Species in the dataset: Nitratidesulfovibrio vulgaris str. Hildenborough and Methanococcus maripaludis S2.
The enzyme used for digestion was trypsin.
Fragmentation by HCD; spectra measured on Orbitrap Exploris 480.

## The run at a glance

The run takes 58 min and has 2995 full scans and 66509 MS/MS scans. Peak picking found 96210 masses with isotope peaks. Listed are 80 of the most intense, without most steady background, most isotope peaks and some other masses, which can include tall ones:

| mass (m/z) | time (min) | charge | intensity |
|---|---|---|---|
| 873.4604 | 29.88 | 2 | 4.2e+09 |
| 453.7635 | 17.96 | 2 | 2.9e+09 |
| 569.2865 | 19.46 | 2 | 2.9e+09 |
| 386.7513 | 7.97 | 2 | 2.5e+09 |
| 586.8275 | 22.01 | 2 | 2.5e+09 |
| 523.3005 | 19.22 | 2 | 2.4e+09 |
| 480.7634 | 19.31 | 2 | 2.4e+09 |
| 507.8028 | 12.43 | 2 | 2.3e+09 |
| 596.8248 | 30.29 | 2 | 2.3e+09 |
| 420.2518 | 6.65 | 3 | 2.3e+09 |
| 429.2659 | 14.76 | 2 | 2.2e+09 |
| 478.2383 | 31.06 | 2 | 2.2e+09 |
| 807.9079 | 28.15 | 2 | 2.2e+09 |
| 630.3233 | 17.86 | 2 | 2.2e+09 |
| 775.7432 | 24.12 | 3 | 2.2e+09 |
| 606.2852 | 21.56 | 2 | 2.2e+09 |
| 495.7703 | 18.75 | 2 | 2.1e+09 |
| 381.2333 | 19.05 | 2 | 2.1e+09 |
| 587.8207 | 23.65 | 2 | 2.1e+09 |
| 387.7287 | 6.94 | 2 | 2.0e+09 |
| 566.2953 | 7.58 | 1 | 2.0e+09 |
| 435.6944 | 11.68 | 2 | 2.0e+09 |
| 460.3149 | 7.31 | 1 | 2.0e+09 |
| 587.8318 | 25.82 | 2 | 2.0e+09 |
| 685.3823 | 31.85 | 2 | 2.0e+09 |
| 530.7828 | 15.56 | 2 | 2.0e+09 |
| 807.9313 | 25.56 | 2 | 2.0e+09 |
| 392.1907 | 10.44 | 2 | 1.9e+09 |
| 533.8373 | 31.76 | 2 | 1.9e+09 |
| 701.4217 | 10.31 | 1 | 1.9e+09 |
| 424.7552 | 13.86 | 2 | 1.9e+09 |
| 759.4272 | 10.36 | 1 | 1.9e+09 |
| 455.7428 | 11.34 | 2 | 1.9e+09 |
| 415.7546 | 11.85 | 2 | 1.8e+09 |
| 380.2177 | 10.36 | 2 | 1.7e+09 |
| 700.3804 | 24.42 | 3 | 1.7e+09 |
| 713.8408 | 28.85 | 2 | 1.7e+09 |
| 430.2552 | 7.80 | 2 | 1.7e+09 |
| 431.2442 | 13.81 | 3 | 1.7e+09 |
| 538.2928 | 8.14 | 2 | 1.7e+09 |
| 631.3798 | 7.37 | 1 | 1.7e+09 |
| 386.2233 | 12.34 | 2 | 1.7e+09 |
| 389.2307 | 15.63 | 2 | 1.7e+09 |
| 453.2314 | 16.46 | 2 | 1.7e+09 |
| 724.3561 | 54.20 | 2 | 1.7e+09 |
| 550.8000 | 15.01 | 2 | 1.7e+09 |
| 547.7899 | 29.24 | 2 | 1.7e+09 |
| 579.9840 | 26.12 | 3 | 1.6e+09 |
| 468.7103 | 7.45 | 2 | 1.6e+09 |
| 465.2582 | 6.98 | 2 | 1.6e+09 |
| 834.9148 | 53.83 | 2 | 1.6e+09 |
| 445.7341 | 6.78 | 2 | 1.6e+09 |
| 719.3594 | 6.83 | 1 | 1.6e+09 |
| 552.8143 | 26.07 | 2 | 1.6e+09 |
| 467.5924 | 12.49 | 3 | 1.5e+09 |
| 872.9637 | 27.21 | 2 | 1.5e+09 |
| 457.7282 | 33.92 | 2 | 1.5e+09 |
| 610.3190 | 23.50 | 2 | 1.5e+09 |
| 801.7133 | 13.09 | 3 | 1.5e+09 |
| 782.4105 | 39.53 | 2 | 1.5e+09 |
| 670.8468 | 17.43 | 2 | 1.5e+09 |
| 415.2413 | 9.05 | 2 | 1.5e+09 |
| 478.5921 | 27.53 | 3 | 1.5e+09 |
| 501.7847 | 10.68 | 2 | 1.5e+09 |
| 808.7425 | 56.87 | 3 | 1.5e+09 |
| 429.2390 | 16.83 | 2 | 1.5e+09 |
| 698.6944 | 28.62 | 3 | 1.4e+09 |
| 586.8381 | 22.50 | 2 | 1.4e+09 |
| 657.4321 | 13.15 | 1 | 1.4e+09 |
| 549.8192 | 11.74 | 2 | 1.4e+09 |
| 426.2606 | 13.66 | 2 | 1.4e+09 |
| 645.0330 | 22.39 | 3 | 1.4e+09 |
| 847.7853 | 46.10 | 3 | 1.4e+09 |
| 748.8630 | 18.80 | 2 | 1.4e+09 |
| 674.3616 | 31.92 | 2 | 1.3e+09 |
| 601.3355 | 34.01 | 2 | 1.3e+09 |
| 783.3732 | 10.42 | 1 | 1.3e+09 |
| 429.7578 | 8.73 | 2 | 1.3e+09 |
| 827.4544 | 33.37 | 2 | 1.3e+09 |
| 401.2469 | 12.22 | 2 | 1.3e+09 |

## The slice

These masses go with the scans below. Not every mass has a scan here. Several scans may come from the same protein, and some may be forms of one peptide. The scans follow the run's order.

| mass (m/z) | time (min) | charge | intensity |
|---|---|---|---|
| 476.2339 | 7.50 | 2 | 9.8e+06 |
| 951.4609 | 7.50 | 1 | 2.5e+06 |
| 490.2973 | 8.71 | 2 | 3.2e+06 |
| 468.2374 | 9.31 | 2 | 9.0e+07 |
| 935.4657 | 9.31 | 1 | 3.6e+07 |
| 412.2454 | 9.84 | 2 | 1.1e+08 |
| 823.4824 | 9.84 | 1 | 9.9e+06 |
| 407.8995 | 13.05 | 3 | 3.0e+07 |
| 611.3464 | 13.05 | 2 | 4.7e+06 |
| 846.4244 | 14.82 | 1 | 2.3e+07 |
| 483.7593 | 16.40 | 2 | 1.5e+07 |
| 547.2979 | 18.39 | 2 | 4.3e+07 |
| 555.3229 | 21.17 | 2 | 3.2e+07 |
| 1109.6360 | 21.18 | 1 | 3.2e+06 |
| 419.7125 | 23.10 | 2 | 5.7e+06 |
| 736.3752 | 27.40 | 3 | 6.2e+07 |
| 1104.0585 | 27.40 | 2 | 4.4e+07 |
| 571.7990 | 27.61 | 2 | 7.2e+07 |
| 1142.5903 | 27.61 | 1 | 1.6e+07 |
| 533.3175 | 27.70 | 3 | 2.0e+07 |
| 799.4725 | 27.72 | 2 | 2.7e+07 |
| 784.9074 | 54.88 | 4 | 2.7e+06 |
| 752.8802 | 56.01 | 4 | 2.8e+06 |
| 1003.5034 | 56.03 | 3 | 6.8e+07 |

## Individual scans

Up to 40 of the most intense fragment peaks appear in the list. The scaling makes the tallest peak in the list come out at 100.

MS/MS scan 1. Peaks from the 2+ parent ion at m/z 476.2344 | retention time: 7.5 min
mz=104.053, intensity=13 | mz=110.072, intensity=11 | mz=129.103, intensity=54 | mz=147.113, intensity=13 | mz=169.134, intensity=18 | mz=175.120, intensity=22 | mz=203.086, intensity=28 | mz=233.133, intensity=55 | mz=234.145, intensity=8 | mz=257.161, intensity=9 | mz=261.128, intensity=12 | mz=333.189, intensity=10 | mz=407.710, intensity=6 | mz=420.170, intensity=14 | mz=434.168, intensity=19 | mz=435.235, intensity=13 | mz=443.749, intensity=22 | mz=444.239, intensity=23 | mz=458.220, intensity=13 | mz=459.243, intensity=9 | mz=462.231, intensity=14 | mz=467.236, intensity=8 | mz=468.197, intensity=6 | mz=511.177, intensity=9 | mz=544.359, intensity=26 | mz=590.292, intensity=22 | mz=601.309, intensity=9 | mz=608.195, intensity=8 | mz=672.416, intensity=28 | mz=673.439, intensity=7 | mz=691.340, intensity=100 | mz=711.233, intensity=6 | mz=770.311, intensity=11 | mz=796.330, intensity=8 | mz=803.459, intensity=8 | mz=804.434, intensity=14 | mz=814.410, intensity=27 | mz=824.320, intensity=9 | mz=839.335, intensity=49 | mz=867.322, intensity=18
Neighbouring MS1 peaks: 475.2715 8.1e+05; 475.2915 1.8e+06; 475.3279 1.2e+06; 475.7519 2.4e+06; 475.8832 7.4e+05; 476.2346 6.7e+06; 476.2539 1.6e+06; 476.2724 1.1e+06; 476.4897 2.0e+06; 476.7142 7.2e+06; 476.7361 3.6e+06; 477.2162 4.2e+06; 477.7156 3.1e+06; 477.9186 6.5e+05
Match: M[+15.9949]ITQESAR (confident, 99%)
Protein: ATP-dependent zinc metalloprotease FtsH (ftsH, Q72CK5, Nitratidesulfovibrio vulgaris)
Peak assignments: 691.340 [y6] | 233.133 [a2] | 590.292 [y5] | 175.120 [y1] | 462.231 [y4] | 104.053 [imm M] | 261.128 [b2] | 333.189 [y3]

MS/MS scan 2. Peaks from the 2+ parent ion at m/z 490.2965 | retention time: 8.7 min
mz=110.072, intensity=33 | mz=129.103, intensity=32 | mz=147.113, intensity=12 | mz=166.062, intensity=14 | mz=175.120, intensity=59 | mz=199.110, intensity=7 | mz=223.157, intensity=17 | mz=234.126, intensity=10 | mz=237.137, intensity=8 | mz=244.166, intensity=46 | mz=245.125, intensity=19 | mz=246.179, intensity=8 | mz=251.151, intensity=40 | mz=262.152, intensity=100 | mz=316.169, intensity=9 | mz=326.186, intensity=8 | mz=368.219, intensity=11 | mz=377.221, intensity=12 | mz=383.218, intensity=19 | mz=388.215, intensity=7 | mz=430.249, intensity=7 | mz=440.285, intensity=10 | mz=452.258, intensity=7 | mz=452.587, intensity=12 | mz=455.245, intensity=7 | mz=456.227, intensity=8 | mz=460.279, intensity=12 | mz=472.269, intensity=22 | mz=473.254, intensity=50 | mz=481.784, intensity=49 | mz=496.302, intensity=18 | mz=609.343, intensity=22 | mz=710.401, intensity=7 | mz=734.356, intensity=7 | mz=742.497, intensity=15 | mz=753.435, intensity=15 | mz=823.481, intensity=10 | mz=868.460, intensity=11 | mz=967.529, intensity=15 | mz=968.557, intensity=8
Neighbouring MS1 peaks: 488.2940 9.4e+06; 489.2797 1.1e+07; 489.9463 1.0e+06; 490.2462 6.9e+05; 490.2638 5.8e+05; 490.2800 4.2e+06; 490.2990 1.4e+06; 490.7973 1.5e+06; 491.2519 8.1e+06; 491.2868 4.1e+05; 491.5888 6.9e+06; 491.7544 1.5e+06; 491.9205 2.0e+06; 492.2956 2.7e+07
Match: RILEVHGR (fairly confident, 90%)
Protein: ATP-dependent zinc metalloprotease FtsH (ftsH, Q72CK5, Nitratidesulfovibrio vulgaris)
Peak assignments: 175.120 [y1] | 481.784 [precursor-17^2] | 110.072 [imm H] | 823.481 [y7] | 710.401 [y6]
Likely also present: LHHLVDEKIHAR (3+, m/z 489.95): 251.151 [b2] | 383.218 [y3] | 496.302 [y4] | 753.435 [y6] | 868.460 [y7] | 967.529 [y8]

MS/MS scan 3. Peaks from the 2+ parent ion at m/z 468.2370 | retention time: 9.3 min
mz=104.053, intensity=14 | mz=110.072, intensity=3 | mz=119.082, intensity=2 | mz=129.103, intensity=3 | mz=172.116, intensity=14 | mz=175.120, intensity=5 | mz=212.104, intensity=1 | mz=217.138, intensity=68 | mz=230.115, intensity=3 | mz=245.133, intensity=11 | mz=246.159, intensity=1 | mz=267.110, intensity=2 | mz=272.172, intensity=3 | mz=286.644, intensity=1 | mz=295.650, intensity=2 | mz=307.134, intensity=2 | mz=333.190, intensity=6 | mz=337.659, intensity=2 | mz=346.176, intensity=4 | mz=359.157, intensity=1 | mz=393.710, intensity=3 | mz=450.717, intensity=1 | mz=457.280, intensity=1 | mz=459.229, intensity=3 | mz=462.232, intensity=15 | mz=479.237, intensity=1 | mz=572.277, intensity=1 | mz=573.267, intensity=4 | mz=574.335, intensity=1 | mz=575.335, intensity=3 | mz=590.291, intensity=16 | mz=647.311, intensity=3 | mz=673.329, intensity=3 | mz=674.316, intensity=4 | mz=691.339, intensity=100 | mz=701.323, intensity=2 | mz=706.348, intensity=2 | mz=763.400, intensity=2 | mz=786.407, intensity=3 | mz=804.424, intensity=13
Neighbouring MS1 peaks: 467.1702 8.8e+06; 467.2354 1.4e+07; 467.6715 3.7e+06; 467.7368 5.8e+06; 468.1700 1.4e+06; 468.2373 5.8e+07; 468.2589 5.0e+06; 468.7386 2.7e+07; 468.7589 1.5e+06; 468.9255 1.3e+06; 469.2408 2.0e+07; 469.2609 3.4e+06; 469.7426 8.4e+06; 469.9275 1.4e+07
Compared with scan 1, this peptide measures about 15.99 Da lighter. The peaks in common include scan 1's y1, y3, y4, y5 and y6. Moved by the same mass: that scan's b2 to 245.133.
Match: MITQESAR (confident, 99%)
Protein: ATP-dependent zinc metalloprotease FtsH (ftsH, Q72CK5, Nitratidesulfovibrio vulgaris)
Peak assignments: 691.339 [y6] | 217.138 [a2] | 590.291 [y5] | 462.232 [y4] | 104.053 [imm M] | 804.424 [y7] | 245.133 [b2] | 333.190 [y3] | 175.120 [y1] | 573.267 [y5-17] | 674.316 [y6-17] | 230.115 [int(TQ)] | 459.229 [precursor-18^2] | 393.710 [y7-18^2] | 673.329 [y6-18] | 786.407 [y7-18] | 337.659 [y6-17^2] | 295.650 [y5^2] | 286.644 [y5-18^2] | 359.157 [int(TQE)] | 572.277 [y5-18] | 246.159 [y2] | 212.104 [int(TQ-18)]

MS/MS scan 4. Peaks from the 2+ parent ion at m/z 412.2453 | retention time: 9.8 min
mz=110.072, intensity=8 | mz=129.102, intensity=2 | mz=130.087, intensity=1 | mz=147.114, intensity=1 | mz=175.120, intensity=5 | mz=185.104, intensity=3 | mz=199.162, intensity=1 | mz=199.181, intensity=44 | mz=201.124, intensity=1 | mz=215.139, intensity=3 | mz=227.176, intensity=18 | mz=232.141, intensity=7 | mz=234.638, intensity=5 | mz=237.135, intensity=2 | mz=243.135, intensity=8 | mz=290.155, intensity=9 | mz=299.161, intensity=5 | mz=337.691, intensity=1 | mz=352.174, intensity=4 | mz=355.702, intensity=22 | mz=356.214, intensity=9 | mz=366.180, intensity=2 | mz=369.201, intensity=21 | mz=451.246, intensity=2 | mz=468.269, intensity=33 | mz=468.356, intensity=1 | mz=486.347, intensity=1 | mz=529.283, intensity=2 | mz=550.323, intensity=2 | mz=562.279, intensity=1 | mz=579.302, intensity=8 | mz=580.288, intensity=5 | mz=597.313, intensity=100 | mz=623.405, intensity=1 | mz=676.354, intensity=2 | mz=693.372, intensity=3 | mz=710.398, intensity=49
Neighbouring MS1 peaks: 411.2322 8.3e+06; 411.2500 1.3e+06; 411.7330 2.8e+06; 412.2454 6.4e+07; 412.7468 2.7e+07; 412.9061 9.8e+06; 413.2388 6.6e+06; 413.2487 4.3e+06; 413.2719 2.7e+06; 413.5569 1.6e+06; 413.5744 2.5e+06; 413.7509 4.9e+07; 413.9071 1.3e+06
Match: ILEVHGR (confident, 99%)
Protein: ATP-dependent zinc metalloprotease FtsH (ftsH, Q72CK5, Nitratidesulfovibrio vulgaris)
Peak assignments: 597.313 [y5] | 710.398 [y6] | 199.181 [a2] | 468.269 [y4] | 355.702 [y6^2] | 369.201 [y3] | 227.176 [b2] | 290.155 [y5-18^2] | 579.302 [y5-18] | 110.072 [imm H] | 243.135 [int(LE)] | 232.141 [y2] | 299.161 [y5^2] | 234.638 [y4^2] | 580.288 [y5-17] | 175.120 [y1] | 352.174 [y3-17] | 215.139 [int(LE-28)] | 693.372 [y6-17] | 366.180 [int(EVH)] | 237.135 [int(VH)] | 451.246 [y4-17]

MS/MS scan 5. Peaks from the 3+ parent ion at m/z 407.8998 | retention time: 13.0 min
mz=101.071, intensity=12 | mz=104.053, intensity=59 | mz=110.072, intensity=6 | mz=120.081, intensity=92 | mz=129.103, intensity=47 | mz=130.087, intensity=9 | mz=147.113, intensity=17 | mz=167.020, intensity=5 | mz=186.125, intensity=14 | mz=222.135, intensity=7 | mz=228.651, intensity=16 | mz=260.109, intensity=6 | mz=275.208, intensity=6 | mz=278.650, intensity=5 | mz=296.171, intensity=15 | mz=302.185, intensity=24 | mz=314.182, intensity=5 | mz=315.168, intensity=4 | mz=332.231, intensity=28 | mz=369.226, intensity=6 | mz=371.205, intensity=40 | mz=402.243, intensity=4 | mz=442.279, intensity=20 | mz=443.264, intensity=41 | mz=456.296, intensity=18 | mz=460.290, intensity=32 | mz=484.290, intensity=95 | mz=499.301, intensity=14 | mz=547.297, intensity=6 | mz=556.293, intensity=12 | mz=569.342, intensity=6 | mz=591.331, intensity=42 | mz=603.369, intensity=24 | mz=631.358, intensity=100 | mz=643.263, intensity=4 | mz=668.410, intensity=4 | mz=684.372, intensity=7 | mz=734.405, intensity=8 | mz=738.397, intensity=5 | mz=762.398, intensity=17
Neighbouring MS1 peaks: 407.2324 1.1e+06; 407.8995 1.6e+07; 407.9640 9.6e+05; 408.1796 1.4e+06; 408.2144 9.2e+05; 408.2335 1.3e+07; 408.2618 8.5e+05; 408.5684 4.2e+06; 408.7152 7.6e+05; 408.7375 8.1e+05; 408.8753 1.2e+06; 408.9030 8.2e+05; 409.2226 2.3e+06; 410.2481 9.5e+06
Match: VRDLFMQGKK (confident, 99%)
Protein: ATP-dependent zinc metalloprotease FtsH (ftsH, Q72CK5, Nitratidesulfovibrio vulgaris)
Peak assignments: 631.358 [b5] | 484.290 [b4] | 120.081 [imm F] | 104.053 [imm M] | 129.103 [y1-18] | 591.331 [y5] | 443.264 [y4-17] | 371.205 [b3] | 460.290 [y4] | 332.231 [y3] | 442.279 [y4-18] | 456.296 [a4] | 147.113 [y1] | 762.398 [b6] | 296.171 [y5^2] | 186.125 [int(GK)] | 101.071 [imm Q] | 130.087 [y1-17] | 734.405 [a6] | 222.135 [y4-17^2] | 275.208 [y2] | 260.109 [int(MQ)] | 314.182 [int(QGK)] | 738.397 [y6]

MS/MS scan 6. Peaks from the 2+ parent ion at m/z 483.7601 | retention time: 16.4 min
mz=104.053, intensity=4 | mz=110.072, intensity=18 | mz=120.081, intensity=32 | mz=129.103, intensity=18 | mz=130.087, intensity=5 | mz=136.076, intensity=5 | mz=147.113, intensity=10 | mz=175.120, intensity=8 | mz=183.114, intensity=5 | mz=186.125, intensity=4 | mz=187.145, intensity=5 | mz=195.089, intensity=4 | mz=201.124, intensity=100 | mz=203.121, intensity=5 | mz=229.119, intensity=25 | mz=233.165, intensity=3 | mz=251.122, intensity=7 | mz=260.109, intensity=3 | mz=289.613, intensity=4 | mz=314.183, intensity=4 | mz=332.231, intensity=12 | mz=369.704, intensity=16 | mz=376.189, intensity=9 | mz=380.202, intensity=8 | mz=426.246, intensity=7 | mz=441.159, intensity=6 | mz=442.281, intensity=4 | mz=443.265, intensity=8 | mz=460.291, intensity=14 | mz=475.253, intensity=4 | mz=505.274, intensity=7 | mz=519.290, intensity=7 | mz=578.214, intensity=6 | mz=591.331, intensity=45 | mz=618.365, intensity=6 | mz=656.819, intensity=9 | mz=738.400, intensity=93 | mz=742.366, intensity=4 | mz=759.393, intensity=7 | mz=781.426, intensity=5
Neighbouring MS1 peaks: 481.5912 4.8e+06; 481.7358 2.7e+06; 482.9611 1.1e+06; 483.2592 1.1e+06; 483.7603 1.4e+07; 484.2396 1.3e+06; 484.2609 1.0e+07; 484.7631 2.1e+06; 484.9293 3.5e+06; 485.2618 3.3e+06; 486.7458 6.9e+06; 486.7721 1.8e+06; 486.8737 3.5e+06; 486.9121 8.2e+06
Relative to scan 5, this peptide measures about 255.17 Da lighter. The peaks in common include scan 5's y1, y3, y4, y5 and y6. Shifted by that mass: that scan's b4 to 229.119 (b2 here), b5 to 376.189 (b3 here).
Match: DLFMQGKK (confident, 99%)
Protein: ATP-dependent zinc metalloprotease FtsH (ftsH, Q72CK5, Nitratidesulfovibrio vulgaris)
Peak assignments: 201.124 [a2] | 738.400 [y6] | 591.331 [y5] | 120.081 [imm F] | 229.119 [b2] | 129.103 [y1-18] | 369.704 [y6^2] | 460.291 [y4] | 332.231 [y3] | 147.113 [y1] | 376.189 [b3] | 443.265 [y4-17] | 426.246 [y7^2] | 130.087 [y1-17] | 442.281 [y4-18] | 186.125 [int(GK)] | 314.183 [int(QGK)] | 104.053 [imm M] | 260.109 [int(MQ)]

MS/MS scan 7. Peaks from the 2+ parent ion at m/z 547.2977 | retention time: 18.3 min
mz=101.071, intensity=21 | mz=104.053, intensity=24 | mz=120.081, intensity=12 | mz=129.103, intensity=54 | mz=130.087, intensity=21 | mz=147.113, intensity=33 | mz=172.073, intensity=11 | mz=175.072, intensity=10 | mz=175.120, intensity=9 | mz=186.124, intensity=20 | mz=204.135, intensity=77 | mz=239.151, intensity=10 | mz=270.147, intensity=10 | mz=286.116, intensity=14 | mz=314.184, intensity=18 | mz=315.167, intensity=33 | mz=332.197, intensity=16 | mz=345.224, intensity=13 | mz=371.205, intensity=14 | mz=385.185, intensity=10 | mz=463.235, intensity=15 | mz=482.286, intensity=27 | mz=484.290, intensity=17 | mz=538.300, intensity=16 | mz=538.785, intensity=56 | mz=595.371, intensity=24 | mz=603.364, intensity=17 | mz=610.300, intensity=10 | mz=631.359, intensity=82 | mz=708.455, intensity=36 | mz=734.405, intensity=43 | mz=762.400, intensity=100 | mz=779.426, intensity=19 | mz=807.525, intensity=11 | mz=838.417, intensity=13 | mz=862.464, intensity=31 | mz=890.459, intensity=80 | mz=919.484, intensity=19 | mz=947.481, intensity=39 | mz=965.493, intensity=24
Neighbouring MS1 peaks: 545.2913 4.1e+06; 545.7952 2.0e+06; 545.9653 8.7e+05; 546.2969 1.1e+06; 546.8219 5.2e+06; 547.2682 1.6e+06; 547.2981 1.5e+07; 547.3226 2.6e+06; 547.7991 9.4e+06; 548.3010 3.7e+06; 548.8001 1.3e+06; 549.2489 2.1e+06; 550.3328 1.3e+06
Compared with scan 5, the neutral mass is about 128.10 Da lighter. Recurring here: scan 5's b3, b4, b5, b6 and y1. Shifted by that mass: that scan's y3 to 204.135 (y2 here), y4 to 332.197 (y3 here), y5 to 463.235 (y4 here), y6 to 610.300 (y5 here).
Match: VRDLFMQGK (confident, 99%)
Protein: ATP-dependent zinc metalloprotease FtsH (ftsH, Q72CK5, Nitratidesulfovibrio vulgaris)
Peak assignments: 762.400 [b6] | 631.359 [b5] | 890.459 [b7] | 204.135 [y2] | 538.785 [precursor-17^2] | 129.103 [y1-18] | 734.405 [a6] | 947.481 [b8] | 315.167 [y3-17] | 147.113 [y1] | 862.464 [a7] | 104.053 [imm M] | 130.087 [y1-17] | 101.071 [imm Q] | 186.124 [y2-18] | 919.484 [a8] | 314.184 [y3-18] | 484.290 [b4] | 603.364 [a5] | 332.197 [y3] | 463.235 [y4] | 371.205 [b3] | 838.417 [y7] | 120.081 [imm F] | 239.151 [b2-17] | 610.300 [y5]
Likely also present: NGNVLIHGLR (2+, m/z 546.82): 172.073 [b2] | 175.120 [y1] | 286.116 [b3] | 345.224 [y3] | 385.185 [b4] | 482.286 [y4] | 595.371 [y5] | 708.455 [y6] | 807.525 [y7]

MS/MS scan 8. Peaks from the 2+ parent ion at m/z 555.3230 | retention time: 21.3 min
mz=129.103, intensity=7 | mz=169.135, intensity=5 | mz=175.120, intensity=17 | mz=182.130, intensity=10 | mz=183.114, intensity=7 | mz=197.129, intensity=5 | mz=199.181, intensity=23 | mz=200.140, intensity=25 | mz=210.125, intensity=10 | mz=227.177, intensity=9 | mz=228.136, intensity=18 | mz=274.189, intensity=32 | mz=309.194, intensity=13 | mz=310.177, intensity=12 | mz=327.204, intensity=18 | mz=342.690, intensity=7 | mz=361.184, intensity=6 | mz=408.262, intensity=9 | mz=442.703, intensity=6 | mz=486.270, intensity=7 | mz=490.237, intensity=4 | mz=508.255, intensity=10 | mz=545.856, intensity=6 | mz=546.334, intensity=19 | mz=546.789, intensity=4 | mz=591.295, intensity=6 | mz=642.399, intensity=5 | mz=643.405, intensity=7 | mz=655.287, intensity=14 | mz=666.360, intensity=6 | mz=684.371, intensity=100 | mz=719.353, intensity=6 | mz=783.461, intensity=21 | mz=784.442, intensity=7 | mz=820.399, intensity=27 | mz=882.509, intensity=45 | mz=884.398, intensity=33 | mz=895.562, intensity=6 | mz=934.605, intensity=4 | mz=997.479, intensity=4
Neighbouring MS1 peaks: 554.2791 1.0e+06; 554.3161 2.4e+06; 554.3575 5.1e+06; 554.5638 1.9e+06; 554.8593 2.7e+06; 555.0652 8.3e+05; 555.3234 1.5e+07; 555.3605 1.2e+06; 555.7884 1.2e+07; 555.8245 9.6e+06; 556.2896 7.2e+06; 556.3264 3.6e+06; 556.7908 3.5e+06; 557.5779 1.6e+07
Match: QVVVPTPDVR (confident, 99%)
Protein: ATP-dependent zinc metalloprotease FtsH (ftsH, Q72CK5, Nitratidesulfovibrio vulgaris)
Peak assignments: 684.371 [y6] | 882.509 [y8] | 274.189 [y2] | 200.140 [a2] | 228.136 [b2] | 327.204 [b3] | 175.120 [y1] | 309.194 [b3-18] | 310.177 [b3-17] | 210.125 [b2-18] | 408.262 [b4-18] | 342.690 [y6^2] | 486.270 [y4] | 666.360 [y6-18] | 197.129 [int(VP)] | 169.135 [int(VP-28)]
Likely also present: LLTQM[+15.9949]FGER (2+, m/z 555.79): 227.177 [b2] | 361.184 [y3] | 508.255 [y4] | 655.287 [y5] | 884.398 [y7] | 997.479 [y8]

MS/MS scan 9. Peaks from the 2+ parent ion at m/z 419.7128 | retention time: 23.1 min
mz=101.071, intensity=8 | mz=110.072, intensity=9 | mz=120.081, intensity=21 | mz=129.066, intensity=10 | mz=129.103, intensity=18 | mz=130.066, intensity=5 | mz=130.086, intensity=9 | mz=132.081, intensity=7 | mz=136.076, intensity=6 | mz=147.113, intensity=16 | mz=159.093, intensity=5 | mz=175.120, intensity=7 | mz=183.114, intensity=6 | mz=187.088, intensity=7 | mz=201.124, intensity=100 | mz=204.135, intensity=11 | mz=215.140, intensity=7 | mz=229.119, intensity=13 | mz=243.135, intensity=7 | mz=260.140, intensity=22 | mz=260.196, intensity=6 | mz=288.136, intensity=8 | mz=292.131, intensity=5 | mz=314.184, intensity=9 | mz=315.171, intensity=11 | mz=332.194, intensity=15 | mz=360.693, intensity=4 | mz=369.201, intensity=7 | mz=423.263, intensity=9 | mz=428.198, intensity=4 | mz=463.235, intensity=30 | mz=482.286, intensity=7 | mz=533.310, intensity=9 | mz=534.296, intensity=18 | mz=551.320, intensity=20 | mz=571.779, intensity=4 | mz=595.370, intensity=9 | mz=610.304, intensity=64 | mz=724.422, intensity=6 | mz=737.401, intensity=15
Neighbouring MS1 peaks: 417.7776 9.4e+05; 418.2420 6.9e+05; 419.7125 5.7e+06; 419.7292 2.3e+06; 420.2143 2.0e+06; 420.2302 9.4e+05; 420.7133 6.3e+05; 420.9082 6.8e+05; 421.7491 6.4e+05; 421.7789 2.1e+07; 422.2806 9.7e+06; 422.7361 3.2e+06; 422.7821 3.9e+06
Relative to scan 6, this peptide measures about 128.09 Da lighter. The peaks in common include that scan's b2 and y1. Moved by the same mass: scan 6's y3 to 204.135 (y2 here), y4 to 332.194 (y3 here), y5 to 463.235 (y4 here), y6 to 610.304 (y5 here).
Match: DLFMQGK (fairly confident, 90%)
Protein: ATP-dependent zinc metalloprotease FtsH (ftsH, Q72CK5, Nitratidesulfovibrio vulgaris)
Peak assignments: 201.124 [a2] | 610.304 [y5] | 463.235 [y4] | 120.081 [imm F] | 129.103 [y1-18] | 147.113 [y1] | 332.194 [y3] | 229.119 [b2] | 315.171 [y3-17] | 204.135 [y2] | 314.184 [y3-18] | 130.086 [y1-17] | 101.071 [imm Q]

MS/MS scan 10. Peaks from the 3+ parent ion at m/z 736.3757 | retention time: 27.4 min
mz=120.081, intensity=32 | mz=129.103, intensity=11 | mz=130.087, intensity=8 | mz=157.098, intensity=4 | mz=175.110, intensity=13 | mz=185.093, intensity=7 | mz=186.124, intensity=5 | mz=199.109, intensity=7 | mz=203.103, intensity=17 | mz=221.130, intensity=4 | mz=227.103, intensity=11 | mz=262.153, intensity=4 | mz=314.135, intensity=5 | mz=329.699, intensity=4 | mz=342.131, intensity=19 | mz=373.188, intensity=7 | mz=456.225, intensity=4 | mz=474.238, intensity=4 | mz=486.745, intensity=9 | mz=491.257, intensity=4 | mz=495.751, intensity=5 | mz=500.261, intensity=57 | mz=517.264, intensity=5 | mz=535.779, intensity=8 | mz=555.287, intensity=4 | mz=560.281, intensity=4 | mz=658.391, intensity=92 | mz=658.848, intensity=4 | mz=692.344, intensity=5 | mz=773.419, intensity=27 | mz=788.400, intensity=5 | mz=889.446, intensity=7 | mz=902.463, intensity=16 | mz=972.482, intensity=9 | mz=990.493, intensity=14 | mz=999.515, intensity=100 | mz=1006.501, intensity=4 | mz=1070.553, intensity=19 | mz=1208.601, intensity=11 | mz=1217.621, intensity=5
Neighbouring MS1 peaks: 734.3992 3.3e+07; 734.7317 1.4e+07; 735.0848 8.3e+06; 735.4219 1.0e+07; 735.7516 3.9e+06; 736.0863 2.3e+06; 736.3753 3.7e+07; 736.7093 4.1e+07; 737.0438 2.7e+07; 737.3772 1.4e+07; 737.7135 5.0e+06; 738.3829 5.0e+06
Match: TTEGKPFQTFAPEDPSLVSR (confident, 99%)
Protein: ATP-dependent zinc metalloprotease FtsH (ftsH, Q72CK5, Nitratidesulfovibrio vulgaris)
Peak assignments: 999.515 [y9] | 658.391 [y6] | 500.261 [y9^2] | 120.081 [imm F] | 773.419 [y7] | 1070.553 [y10] | 342.131 [int(PED)] | 203.103 [b2] | 902.463 [y8] | 990.493 [b9] | 175.110 [a2] | 227.103 [int(PE)] | 1208.601 [b11] | 972.482 [b9-18] | 486.745 [b9-18^2] | 535.779 [y10^2] | 889.446 [b8] | 373.188 [int(PFQ)] | 185.093 [b2-18] | 199.109 [int(PE-28)] | 495.751 [b9^2] | 517.264 [b5] | 788.400 [y14-18^2] | 314.135 [b3-18] | 692.344 [int(PFQTFA)] | 186.124 [int(GK)] | 1217.621 [y11] | 491.257 [y9-18^2] | 262.153 [y2] | 329.699 [y6^2] | 474.238 [int(PFQT)] | 560.281 [b10-18^2]

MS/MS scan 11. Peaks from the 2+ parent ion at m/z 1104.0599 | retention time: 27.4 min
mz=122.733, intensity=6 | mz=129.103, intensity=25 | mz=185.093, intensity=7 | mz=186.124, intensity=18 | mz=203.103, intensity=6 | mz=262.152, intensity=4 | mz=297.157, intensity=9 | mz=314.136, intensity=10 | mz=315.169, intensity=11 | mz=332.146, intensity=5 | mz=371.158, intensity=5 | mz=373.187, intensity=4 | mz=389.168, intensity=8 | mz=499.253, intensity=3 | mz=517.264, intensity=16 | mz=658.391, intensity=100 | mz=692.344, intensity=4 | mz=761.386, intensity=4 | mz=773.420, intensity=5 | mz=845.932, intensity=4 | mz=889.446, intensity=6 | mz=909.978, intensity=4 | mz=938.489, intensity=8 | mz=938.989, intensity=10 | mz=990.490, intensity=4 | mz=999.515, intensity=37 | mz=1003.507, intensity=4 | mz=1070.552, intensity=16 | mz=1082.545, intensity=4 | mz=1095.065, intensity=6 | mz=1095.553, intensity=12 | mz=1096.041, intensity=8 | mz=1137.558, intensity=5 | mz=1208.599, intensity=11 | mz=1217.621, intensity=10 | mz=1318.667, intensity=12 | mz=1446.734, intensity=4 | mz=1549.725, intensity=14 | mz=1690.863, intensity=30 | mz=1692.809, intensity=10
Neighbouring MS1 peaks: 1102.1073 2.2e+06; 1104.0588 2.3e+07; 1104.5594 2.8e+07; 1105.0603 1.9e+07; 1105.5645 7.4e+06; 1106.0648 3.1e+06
Same neutral mass as scan 10, in a different charge state and at about the same time. Recurring here: scan 10's b9, b11, y2, y6, y7, y9, y10 and y11.
Match: TTEGKPFQTFAPEDPSLVSR (confident, 99%)
Protein: ATP-dependent zinc metalloprotease FtsH (ftsH, Q72CK5, Nitratidesulfovibrio vulgaris)
Peak assignments: 658.391 [y6] | 999.515 [y9] | 1690.863 [y15] | 186.124 [int(GK)] | 517.264 [b5] | 1070.552 [y10] | 1549.725 [b14] | 1095.553 [precursor-17^2] | 1318.667 [y12] | 315.169 [int(EGK)] | 1208.599 [b11] | 1217.621 [y11] | 938.989 [y17^2 13C] | 314.136 [b3-18] | 297.157 [int(EGK-18)] | 389.168 [b4] | 938.489 [y17^2] | 185.093 [b2-18] | 889.446 [b8] | 203.103 [b2] | 773.420 [y7] | 332.146 [b3] | 371.158 [b4-18] | 1137.558 [b10] | 761.386 [b7] | 1446.734 [y13] | 262.152 [y2] | 373.187 [int(PFQ)] | 909.978 [y16^2] | 692.344 [int(PFQTFA)] | 990.490 [b9] | 845.932 [y15^2] | 499.253 [b5-18]

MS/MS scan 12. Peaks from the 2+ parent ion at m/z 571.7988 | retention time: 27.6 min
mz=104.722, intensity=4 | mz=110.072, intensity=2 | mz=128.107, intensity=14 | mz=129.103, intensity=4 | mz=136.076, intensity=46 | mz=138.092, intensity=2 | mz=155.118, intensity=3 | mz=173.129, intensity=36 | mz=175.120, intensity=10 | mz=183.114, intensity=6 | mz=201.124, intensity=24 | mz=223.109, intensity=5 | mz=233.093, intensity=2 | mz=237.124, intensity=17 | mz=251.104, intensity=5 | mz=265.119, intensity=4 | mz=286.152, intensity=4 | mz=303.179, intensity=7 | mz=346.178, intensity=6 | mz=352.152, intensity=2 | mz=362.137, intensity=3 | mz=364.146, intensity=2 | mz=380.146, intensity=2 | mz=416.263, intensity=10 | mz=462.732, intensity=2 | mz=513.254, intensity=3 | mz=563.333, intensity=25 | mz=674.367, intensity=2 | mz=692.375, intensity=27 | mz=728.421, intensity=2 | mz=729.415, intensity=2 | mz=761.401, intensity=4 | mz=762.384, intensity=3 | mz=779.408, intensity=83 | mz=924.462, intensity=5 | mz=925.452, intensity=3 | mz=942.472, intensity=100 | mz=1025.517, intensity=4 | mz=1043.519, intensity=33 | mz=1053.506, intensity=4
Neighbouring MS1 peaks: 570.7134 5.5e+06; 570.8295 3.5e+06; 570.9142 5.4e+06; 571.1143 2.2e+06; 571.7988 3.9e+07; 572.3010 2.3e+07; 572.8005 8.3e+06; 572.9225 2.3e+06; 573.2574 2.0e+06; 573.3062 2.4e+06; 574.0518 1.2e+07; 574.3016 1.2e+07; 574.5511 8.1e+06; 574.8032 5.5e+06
Match: VTYSEFLQR (confident, 99%)
Protein: ATP-dependent zinc metalloprotease FtsH (ftsH, Q72CK5, Nitratidesulfovibrio vulgaris)
Peak assignments: 942.472 [y7] | 779.408 [y6] | 136.076 [imm Y] | 173.129 [a2] | 1043.519 [y8] | 692.375 [y5] | 563.333 [y4] | 201.124 [b2] | 237.124 [int(TY-28)] | 416.263 [y3] | 175.120 [y1] | 303.179 [y2] | 183.114 [b2-18] | 346.178 [b3-18] | 223.109 [int(YS-28)] | 251.104 [int(YS)] | 924.462 [y7-18] | 761.401 [y6-18] | 265.119 [int(TY)] | 286.152 [y2-17] | 1025.517 [y8-18] | 925.452 [y7-17] | 762.384 [y6-17] | 513.254 [y8-18^2] | 362.137 [int(YSE-18)] | 462.732 [y7-18^2] | 674.367 [y5-18] | 233.093 [int(YS-18)] | 380.146 [int(YSE)] | 352.152 [int(TYS)]

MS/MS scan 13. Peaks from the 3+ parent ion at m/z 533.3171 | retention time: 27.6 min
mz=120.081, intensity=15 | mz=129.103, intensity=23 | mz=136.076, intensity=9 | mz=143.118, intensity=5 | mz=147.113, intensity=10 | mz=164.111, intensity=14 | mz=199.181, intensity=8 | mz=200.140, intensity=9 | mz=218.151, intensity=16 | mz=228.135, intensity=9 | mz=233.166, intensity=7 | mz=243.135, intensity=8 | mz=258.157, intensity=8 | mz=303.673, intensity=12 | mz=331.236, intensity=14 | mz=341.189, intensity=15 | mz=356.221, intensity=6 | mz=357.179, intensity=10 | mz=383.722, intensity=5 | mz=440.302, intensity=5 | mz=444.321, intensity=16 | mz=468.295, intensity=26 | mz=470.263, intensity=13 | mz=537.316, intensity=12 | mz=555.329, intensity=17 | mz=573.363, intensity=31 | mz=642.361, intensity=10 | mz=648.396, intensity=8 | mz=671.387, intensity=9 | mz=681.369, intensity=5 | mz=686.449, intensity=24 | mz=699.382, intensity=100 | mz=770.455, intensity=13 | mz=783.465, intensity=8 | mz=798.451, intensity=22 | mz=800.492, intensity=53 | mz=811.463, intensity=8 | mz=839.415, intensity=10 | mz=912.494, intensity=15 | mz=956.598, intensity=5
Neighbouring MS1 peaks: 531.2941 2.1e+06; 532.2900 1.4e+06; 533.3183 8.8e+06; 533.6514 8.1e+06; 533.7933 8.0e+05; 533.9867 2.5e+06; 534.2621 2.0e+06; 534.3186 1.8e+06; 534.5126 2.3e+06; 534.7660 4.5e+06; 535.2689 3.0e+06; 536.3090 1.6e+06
Match: RTPLSSGVNLEIIAK (confident, 99%)
Protein: ATP-dependent zinc metalloprotease FtsH (ftsH, Q72CK5, Nitratidesulfovibrio vulgaris)
Peak assignments: 699.382 [b7] | 800.492 [y7] | 573.363 [y5] | 468.295 [b4] | 686.449 [y6] | 129.103 [y1-18] | 798.451 [b8] | 555.329 [b5] | 444.321 [y4] | 218.151 [y2] | 341.189 [b7-18^2] | 912.494 [b9] | 331.236 [y3] | 470.263 [int(NLEI)] | 770.455 [a8] | 537.316 [b5-18] | 147.113 [y1] | 357.179 [int(NLE)] | 642.361 [b6] | 671.387 [a7] | 200.140 [y2-18] | 228.135 [int(NL)] | 243.135 [int(LE)] | 783.465 [y7-17] | 258.157 [b2] | 356.221 [int(LEI)] | 440.302 [a4] | 681.369 [b7-18]

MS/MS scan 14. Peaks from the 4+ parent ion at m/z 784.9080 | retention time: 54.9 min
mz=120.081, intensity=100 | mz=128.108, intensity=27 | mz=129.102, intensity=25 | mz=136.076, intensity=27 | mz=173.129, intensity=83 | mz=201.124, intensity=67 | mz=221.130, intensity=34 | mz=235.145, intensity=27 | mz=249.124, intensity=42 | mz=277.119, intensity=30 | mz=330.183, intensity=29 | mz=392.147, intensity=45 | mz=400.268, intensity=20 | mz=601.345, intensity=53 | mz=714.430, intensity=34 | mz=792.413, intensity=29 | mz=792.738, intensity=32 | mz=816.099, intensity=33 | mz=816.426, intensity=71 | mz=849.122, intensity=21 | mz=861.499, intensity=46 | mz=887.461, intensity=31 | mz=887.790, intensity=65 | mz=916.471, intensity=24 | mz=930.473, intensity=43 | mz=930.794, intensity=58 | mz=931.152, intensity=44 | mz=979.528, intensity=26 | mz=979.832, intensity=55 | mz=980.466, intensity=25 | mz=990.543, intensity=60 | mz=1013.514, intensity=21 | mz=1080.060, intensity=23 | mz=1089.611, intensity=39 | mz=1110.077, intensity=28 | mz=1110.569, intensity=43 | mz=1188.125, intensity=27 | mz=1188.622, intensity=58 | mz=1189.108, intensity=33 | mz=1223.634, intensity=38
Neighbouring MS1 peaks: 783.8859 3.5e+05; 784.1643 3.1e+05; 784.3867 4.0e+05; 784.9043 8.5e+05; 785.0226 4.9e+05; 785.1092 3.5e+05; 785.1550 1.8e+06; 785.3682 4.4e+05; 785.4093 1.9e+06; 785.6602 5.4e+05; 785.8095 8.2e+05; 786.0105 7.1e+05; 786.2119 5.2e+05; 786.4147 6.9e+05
Match: VTFEDVAGVDEAKEELSEVVEFLSNPRK (fairly confident, 90%)
Protein: ATP-dependent zinc metalloprotease FtsH (ftsH, Q72CK5, Nitratidesulfovibrio vulgaris)
Peak assignments: 120.081 [imm F] | 173.129 [a2] | 816.426 [y22^3 13C] | 201.124 [b2] | 887.790 [y24^3 13C] | 990.543 [y8] | 1188.622 [y21^2 13C] | 601.345 [y5] | 861.499 [y7] | 392.147 [int(FED)] | 1110.569 [y19^2 13C] | 930.473 [y25^3] | 249.124 [int(TF)] | 1089.611 [y9] | 1223.634 [y22^2] | 714.430 [y6] | 221.130 [int(TF-28)] | 816.099 [y22^3] | 887.461 [y24^3] | 277.119 [int(FE)] | 330.183 [b3-18] | 792.413 [y21^3] | 1110.077 [y19^2] | 1188.125 [y21^2] | 979.528 [y17-17^2] | 129.102 [y1-18] | 849.122 [y23^3] | 400.268 [y3]

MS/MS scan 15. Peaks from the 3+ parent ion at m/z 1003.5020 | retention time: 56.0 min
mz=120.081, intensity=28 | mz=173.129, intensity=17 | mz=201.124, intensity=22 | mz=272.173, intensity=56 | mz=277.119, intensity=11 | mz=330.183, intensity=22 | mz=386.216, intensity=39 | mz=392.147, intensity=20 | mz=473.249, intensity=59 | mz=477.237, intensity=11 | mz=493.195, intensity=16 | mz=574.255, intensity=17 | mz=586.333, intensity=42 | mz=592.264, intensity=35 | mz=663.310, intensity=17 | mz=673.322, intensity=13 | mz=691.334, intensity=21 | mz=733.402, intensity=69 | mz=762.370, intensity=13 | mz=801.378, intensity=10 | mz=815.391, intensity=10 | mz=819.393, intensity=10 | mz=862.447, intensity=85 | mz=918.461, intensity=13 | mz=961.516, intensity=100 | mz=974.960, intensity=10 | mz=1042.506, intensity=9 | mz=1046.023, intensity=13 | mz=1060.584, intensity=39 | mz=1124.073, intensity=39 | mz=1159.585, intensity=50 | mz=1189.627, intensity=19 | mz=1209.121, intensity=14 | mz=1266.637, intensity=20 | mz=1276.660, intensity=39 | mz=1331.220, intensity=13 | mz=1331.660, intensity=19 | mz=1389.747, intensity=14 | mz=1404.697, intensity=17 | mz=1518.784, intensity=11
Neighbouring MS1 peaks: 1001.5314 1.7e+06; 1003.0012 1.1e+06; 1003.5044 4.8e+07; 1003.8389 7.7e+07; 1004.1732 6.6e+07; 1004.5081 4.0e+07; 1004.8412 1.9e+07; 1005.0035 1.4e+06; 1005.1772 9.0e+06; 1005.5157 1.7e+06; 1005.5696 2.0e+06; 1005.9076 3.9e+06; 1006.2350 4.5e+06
Compared with scan 14, the neutral mass is about 128.12 Da lighter. The peaks in common include that scan's b2. Moved by the same mass, divided by the ion's charge: that scan's y19^2 to 1046.023 (y18^2 here), y21^2 to 1124.073 (y20^2 here), y22^2 to 1159.585 (y21^2 here).
Match: VTFEDVAGVDEAKEELSEVVEFLSNPR (confident, 99%)
Protein: ATP-dependent zinc metalloprotease FtsH (ftsH, Q72CK5, Nitratidesulfovibrio vulgaris)
Peak assignments: 961.516 [y8] | 862.447 [y7] | 733.402 [y6] | 473.249 [y4] | 272.173 [y2] | 1159.585 [y21^2] | 586.333 [y5] | 1276.660 [y11] | 386.216 [y3] | 1124.073 [y20^2] | 1060.584 [y9] | 592.264 [b5] | 120.081 [imm F] | 201.124 [b2] | 330.183 [b3-18] | 691.334 [b6] | 392.147 [int(FED)] | 1266.637 [y23^2] | 1189.627 [y10] | 1404.697 [y25^2] | 574.255 [b5-18] | 173.129 [a2] | 493.195 [int(TFED)] | 1389.747 [y12] | 1209.121 [y22^2] | 762.370 [b7] | 673.322 [b6-18] | 918.461 [b9] | 1046.023 [y18^2] | 277.119 [int(FE)] | 1518.784 [y13] | 477.237 [b4] | 819.393 [b8] | 974.960 [b18^2] | 801.378 [b8-18]

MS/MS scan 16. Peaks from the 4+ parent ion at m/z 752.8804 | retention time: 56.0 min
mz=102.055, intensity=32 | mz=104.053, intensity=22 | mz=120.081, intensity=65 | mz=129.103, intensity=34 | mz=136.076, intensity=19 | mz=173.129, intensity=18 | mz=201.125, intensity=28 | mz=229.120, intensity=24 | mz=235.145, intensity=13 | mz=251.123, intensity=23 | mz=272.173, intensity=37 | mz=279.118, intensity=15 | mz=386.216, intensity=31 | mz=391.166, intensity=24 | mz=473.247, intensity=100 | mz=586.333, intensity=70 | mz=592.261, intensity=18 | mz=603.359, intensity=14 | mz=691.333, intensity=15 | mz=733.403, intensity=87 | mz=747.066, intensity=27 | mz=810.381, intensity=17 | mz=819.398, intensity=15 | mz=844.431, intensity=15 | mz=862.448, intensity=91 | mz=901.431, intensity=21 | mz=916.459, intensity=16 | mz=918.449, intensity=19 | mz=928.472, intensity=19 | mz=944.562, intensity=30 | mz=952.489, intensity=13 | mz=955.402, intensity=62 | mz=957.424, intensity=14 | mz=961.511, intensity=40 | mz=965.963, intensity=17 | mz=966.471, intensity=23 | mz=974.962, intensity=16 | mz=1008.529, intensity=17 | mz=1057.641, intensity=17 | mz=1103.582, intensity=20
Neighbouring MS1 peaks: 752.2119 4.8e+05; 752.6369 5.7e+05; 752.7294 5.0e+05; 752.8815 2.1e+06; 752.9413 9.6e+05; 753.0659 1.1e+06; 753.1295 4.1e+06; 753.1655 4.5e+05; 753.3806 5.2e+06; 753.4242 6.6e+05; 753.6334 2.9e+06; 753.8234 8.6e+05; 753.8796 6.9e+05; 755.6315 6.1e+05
The same neutral mass as scan 15, at another charge and at about the same time. Shared peaks include scan 15's b18^2, y2, y3, y4, y5, y6, y7 and y8.
Match: VTFEDVAGVDEAKEELSEVVEFLSNPR (confident, 99%)
Protein: ATP-dependent zinc metalloprotease FtsH (ftsH, Q72CK5, Nitratidesulfovibrio vulgaris)
Peak assignments: 473.247 [y4] | 862.448 [y7] | 733.403 [y6] | 586.333 [y5] | 120.081 [imm F] | 961.511 [y8] | 272.173 [y2] | 102.055 [imm E] | 386.216 [y3] | 201.125 [b2] | 229.120 [int(EV)] | 966.471 [b18-18^2 13C] | 901.431 [b17-18^2] | 918.449 [b9] | 592.261 [b5] | 173.129 [a2] | 965.963 [b18-18^2] | 810.381 [b15^2] | 974.962 [b18^2] | 819.398 [b8] | 691.333 [b6] | 844.431 [y7-18]

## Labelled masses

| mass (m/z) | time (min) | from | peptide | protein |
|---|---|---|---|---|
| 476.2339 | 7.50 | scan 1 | M[+15.9949]ITQESAR | ftsH |
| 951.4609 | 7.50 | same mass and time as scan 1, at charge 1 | M[+15.9949]ITQESAR | ftsH |
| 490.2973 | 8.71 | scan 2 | RILEVHGR | ftsH |
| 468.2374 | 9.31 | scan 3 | MITQESAR | ftsH |
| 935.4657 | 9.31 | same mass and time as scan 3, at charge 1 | MITQESAR | ftsH |
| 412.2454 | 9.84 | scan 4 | ILEVHGR | ftsH |
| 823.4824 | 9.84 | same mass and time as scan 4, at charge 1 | ILEVHGR | ftsH |
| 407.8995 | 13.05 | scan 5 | VRDLFMQGKK | ftsH |
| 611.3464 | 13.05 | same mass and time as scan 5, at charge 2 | VRDLFMQGKK | ftsH |
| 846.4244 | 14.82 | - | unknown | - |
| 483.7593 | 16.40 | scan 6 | DLFMQGKK | ftsH |
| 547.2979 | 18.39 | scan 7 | VRDLFMQGK | ftsH |
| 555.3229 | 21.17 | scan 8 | QVVVPTPDVR | ftsH |
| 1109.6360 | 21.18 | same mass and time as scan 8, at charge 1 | QVVVPTPDVR | ftsH |
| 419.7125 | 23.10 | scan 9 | DLFMQGK | ftsH |
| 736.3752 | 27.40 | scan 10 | TTEGKPFQTFAPEDPSLVSR | ftsH |
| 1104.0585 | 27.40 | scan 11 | TTEGKPFQTFAPEDPSLVSR | ftsH |
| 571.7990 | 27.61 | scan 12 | VTYSEFLQR | ftsH |
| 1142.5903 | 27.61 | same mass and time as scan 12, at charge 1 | VTYSEFLQR | ftsH |
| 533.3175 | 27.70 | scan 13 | RTPLSSGVNLEIIAK | ftsH |
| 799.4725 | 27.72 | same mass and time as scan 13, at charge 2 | RTPLSSGVNLEIIAK | ftsH |
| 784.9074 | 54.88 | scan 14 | VTFEDVAGVDEAKEELSEVVEFLSNPRK | ftsH |
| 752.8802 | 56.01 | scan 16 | VTFEDVAGVDEAKEELSEVVEFLSNPR | ftsH |
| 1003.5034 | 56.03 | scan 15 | VTFEDVAGVDEAKEELSEVVEFLSNPR | ftsH |

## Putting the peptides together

- Scans 1, 2, 3, 4, 5, 6, 7, 8, 9, 10, 11, 12, 13, 14, 15 and 16: 13 peptides of ATP-dependent zinc metalloprotease FtsH (ftsH, Q72CK5, Nitratidesulfovibrio vulgaris). These scans cover residues 35-43, 63-82, 142-177, 234-243, 317-326 and 330-352 of its 656 residues.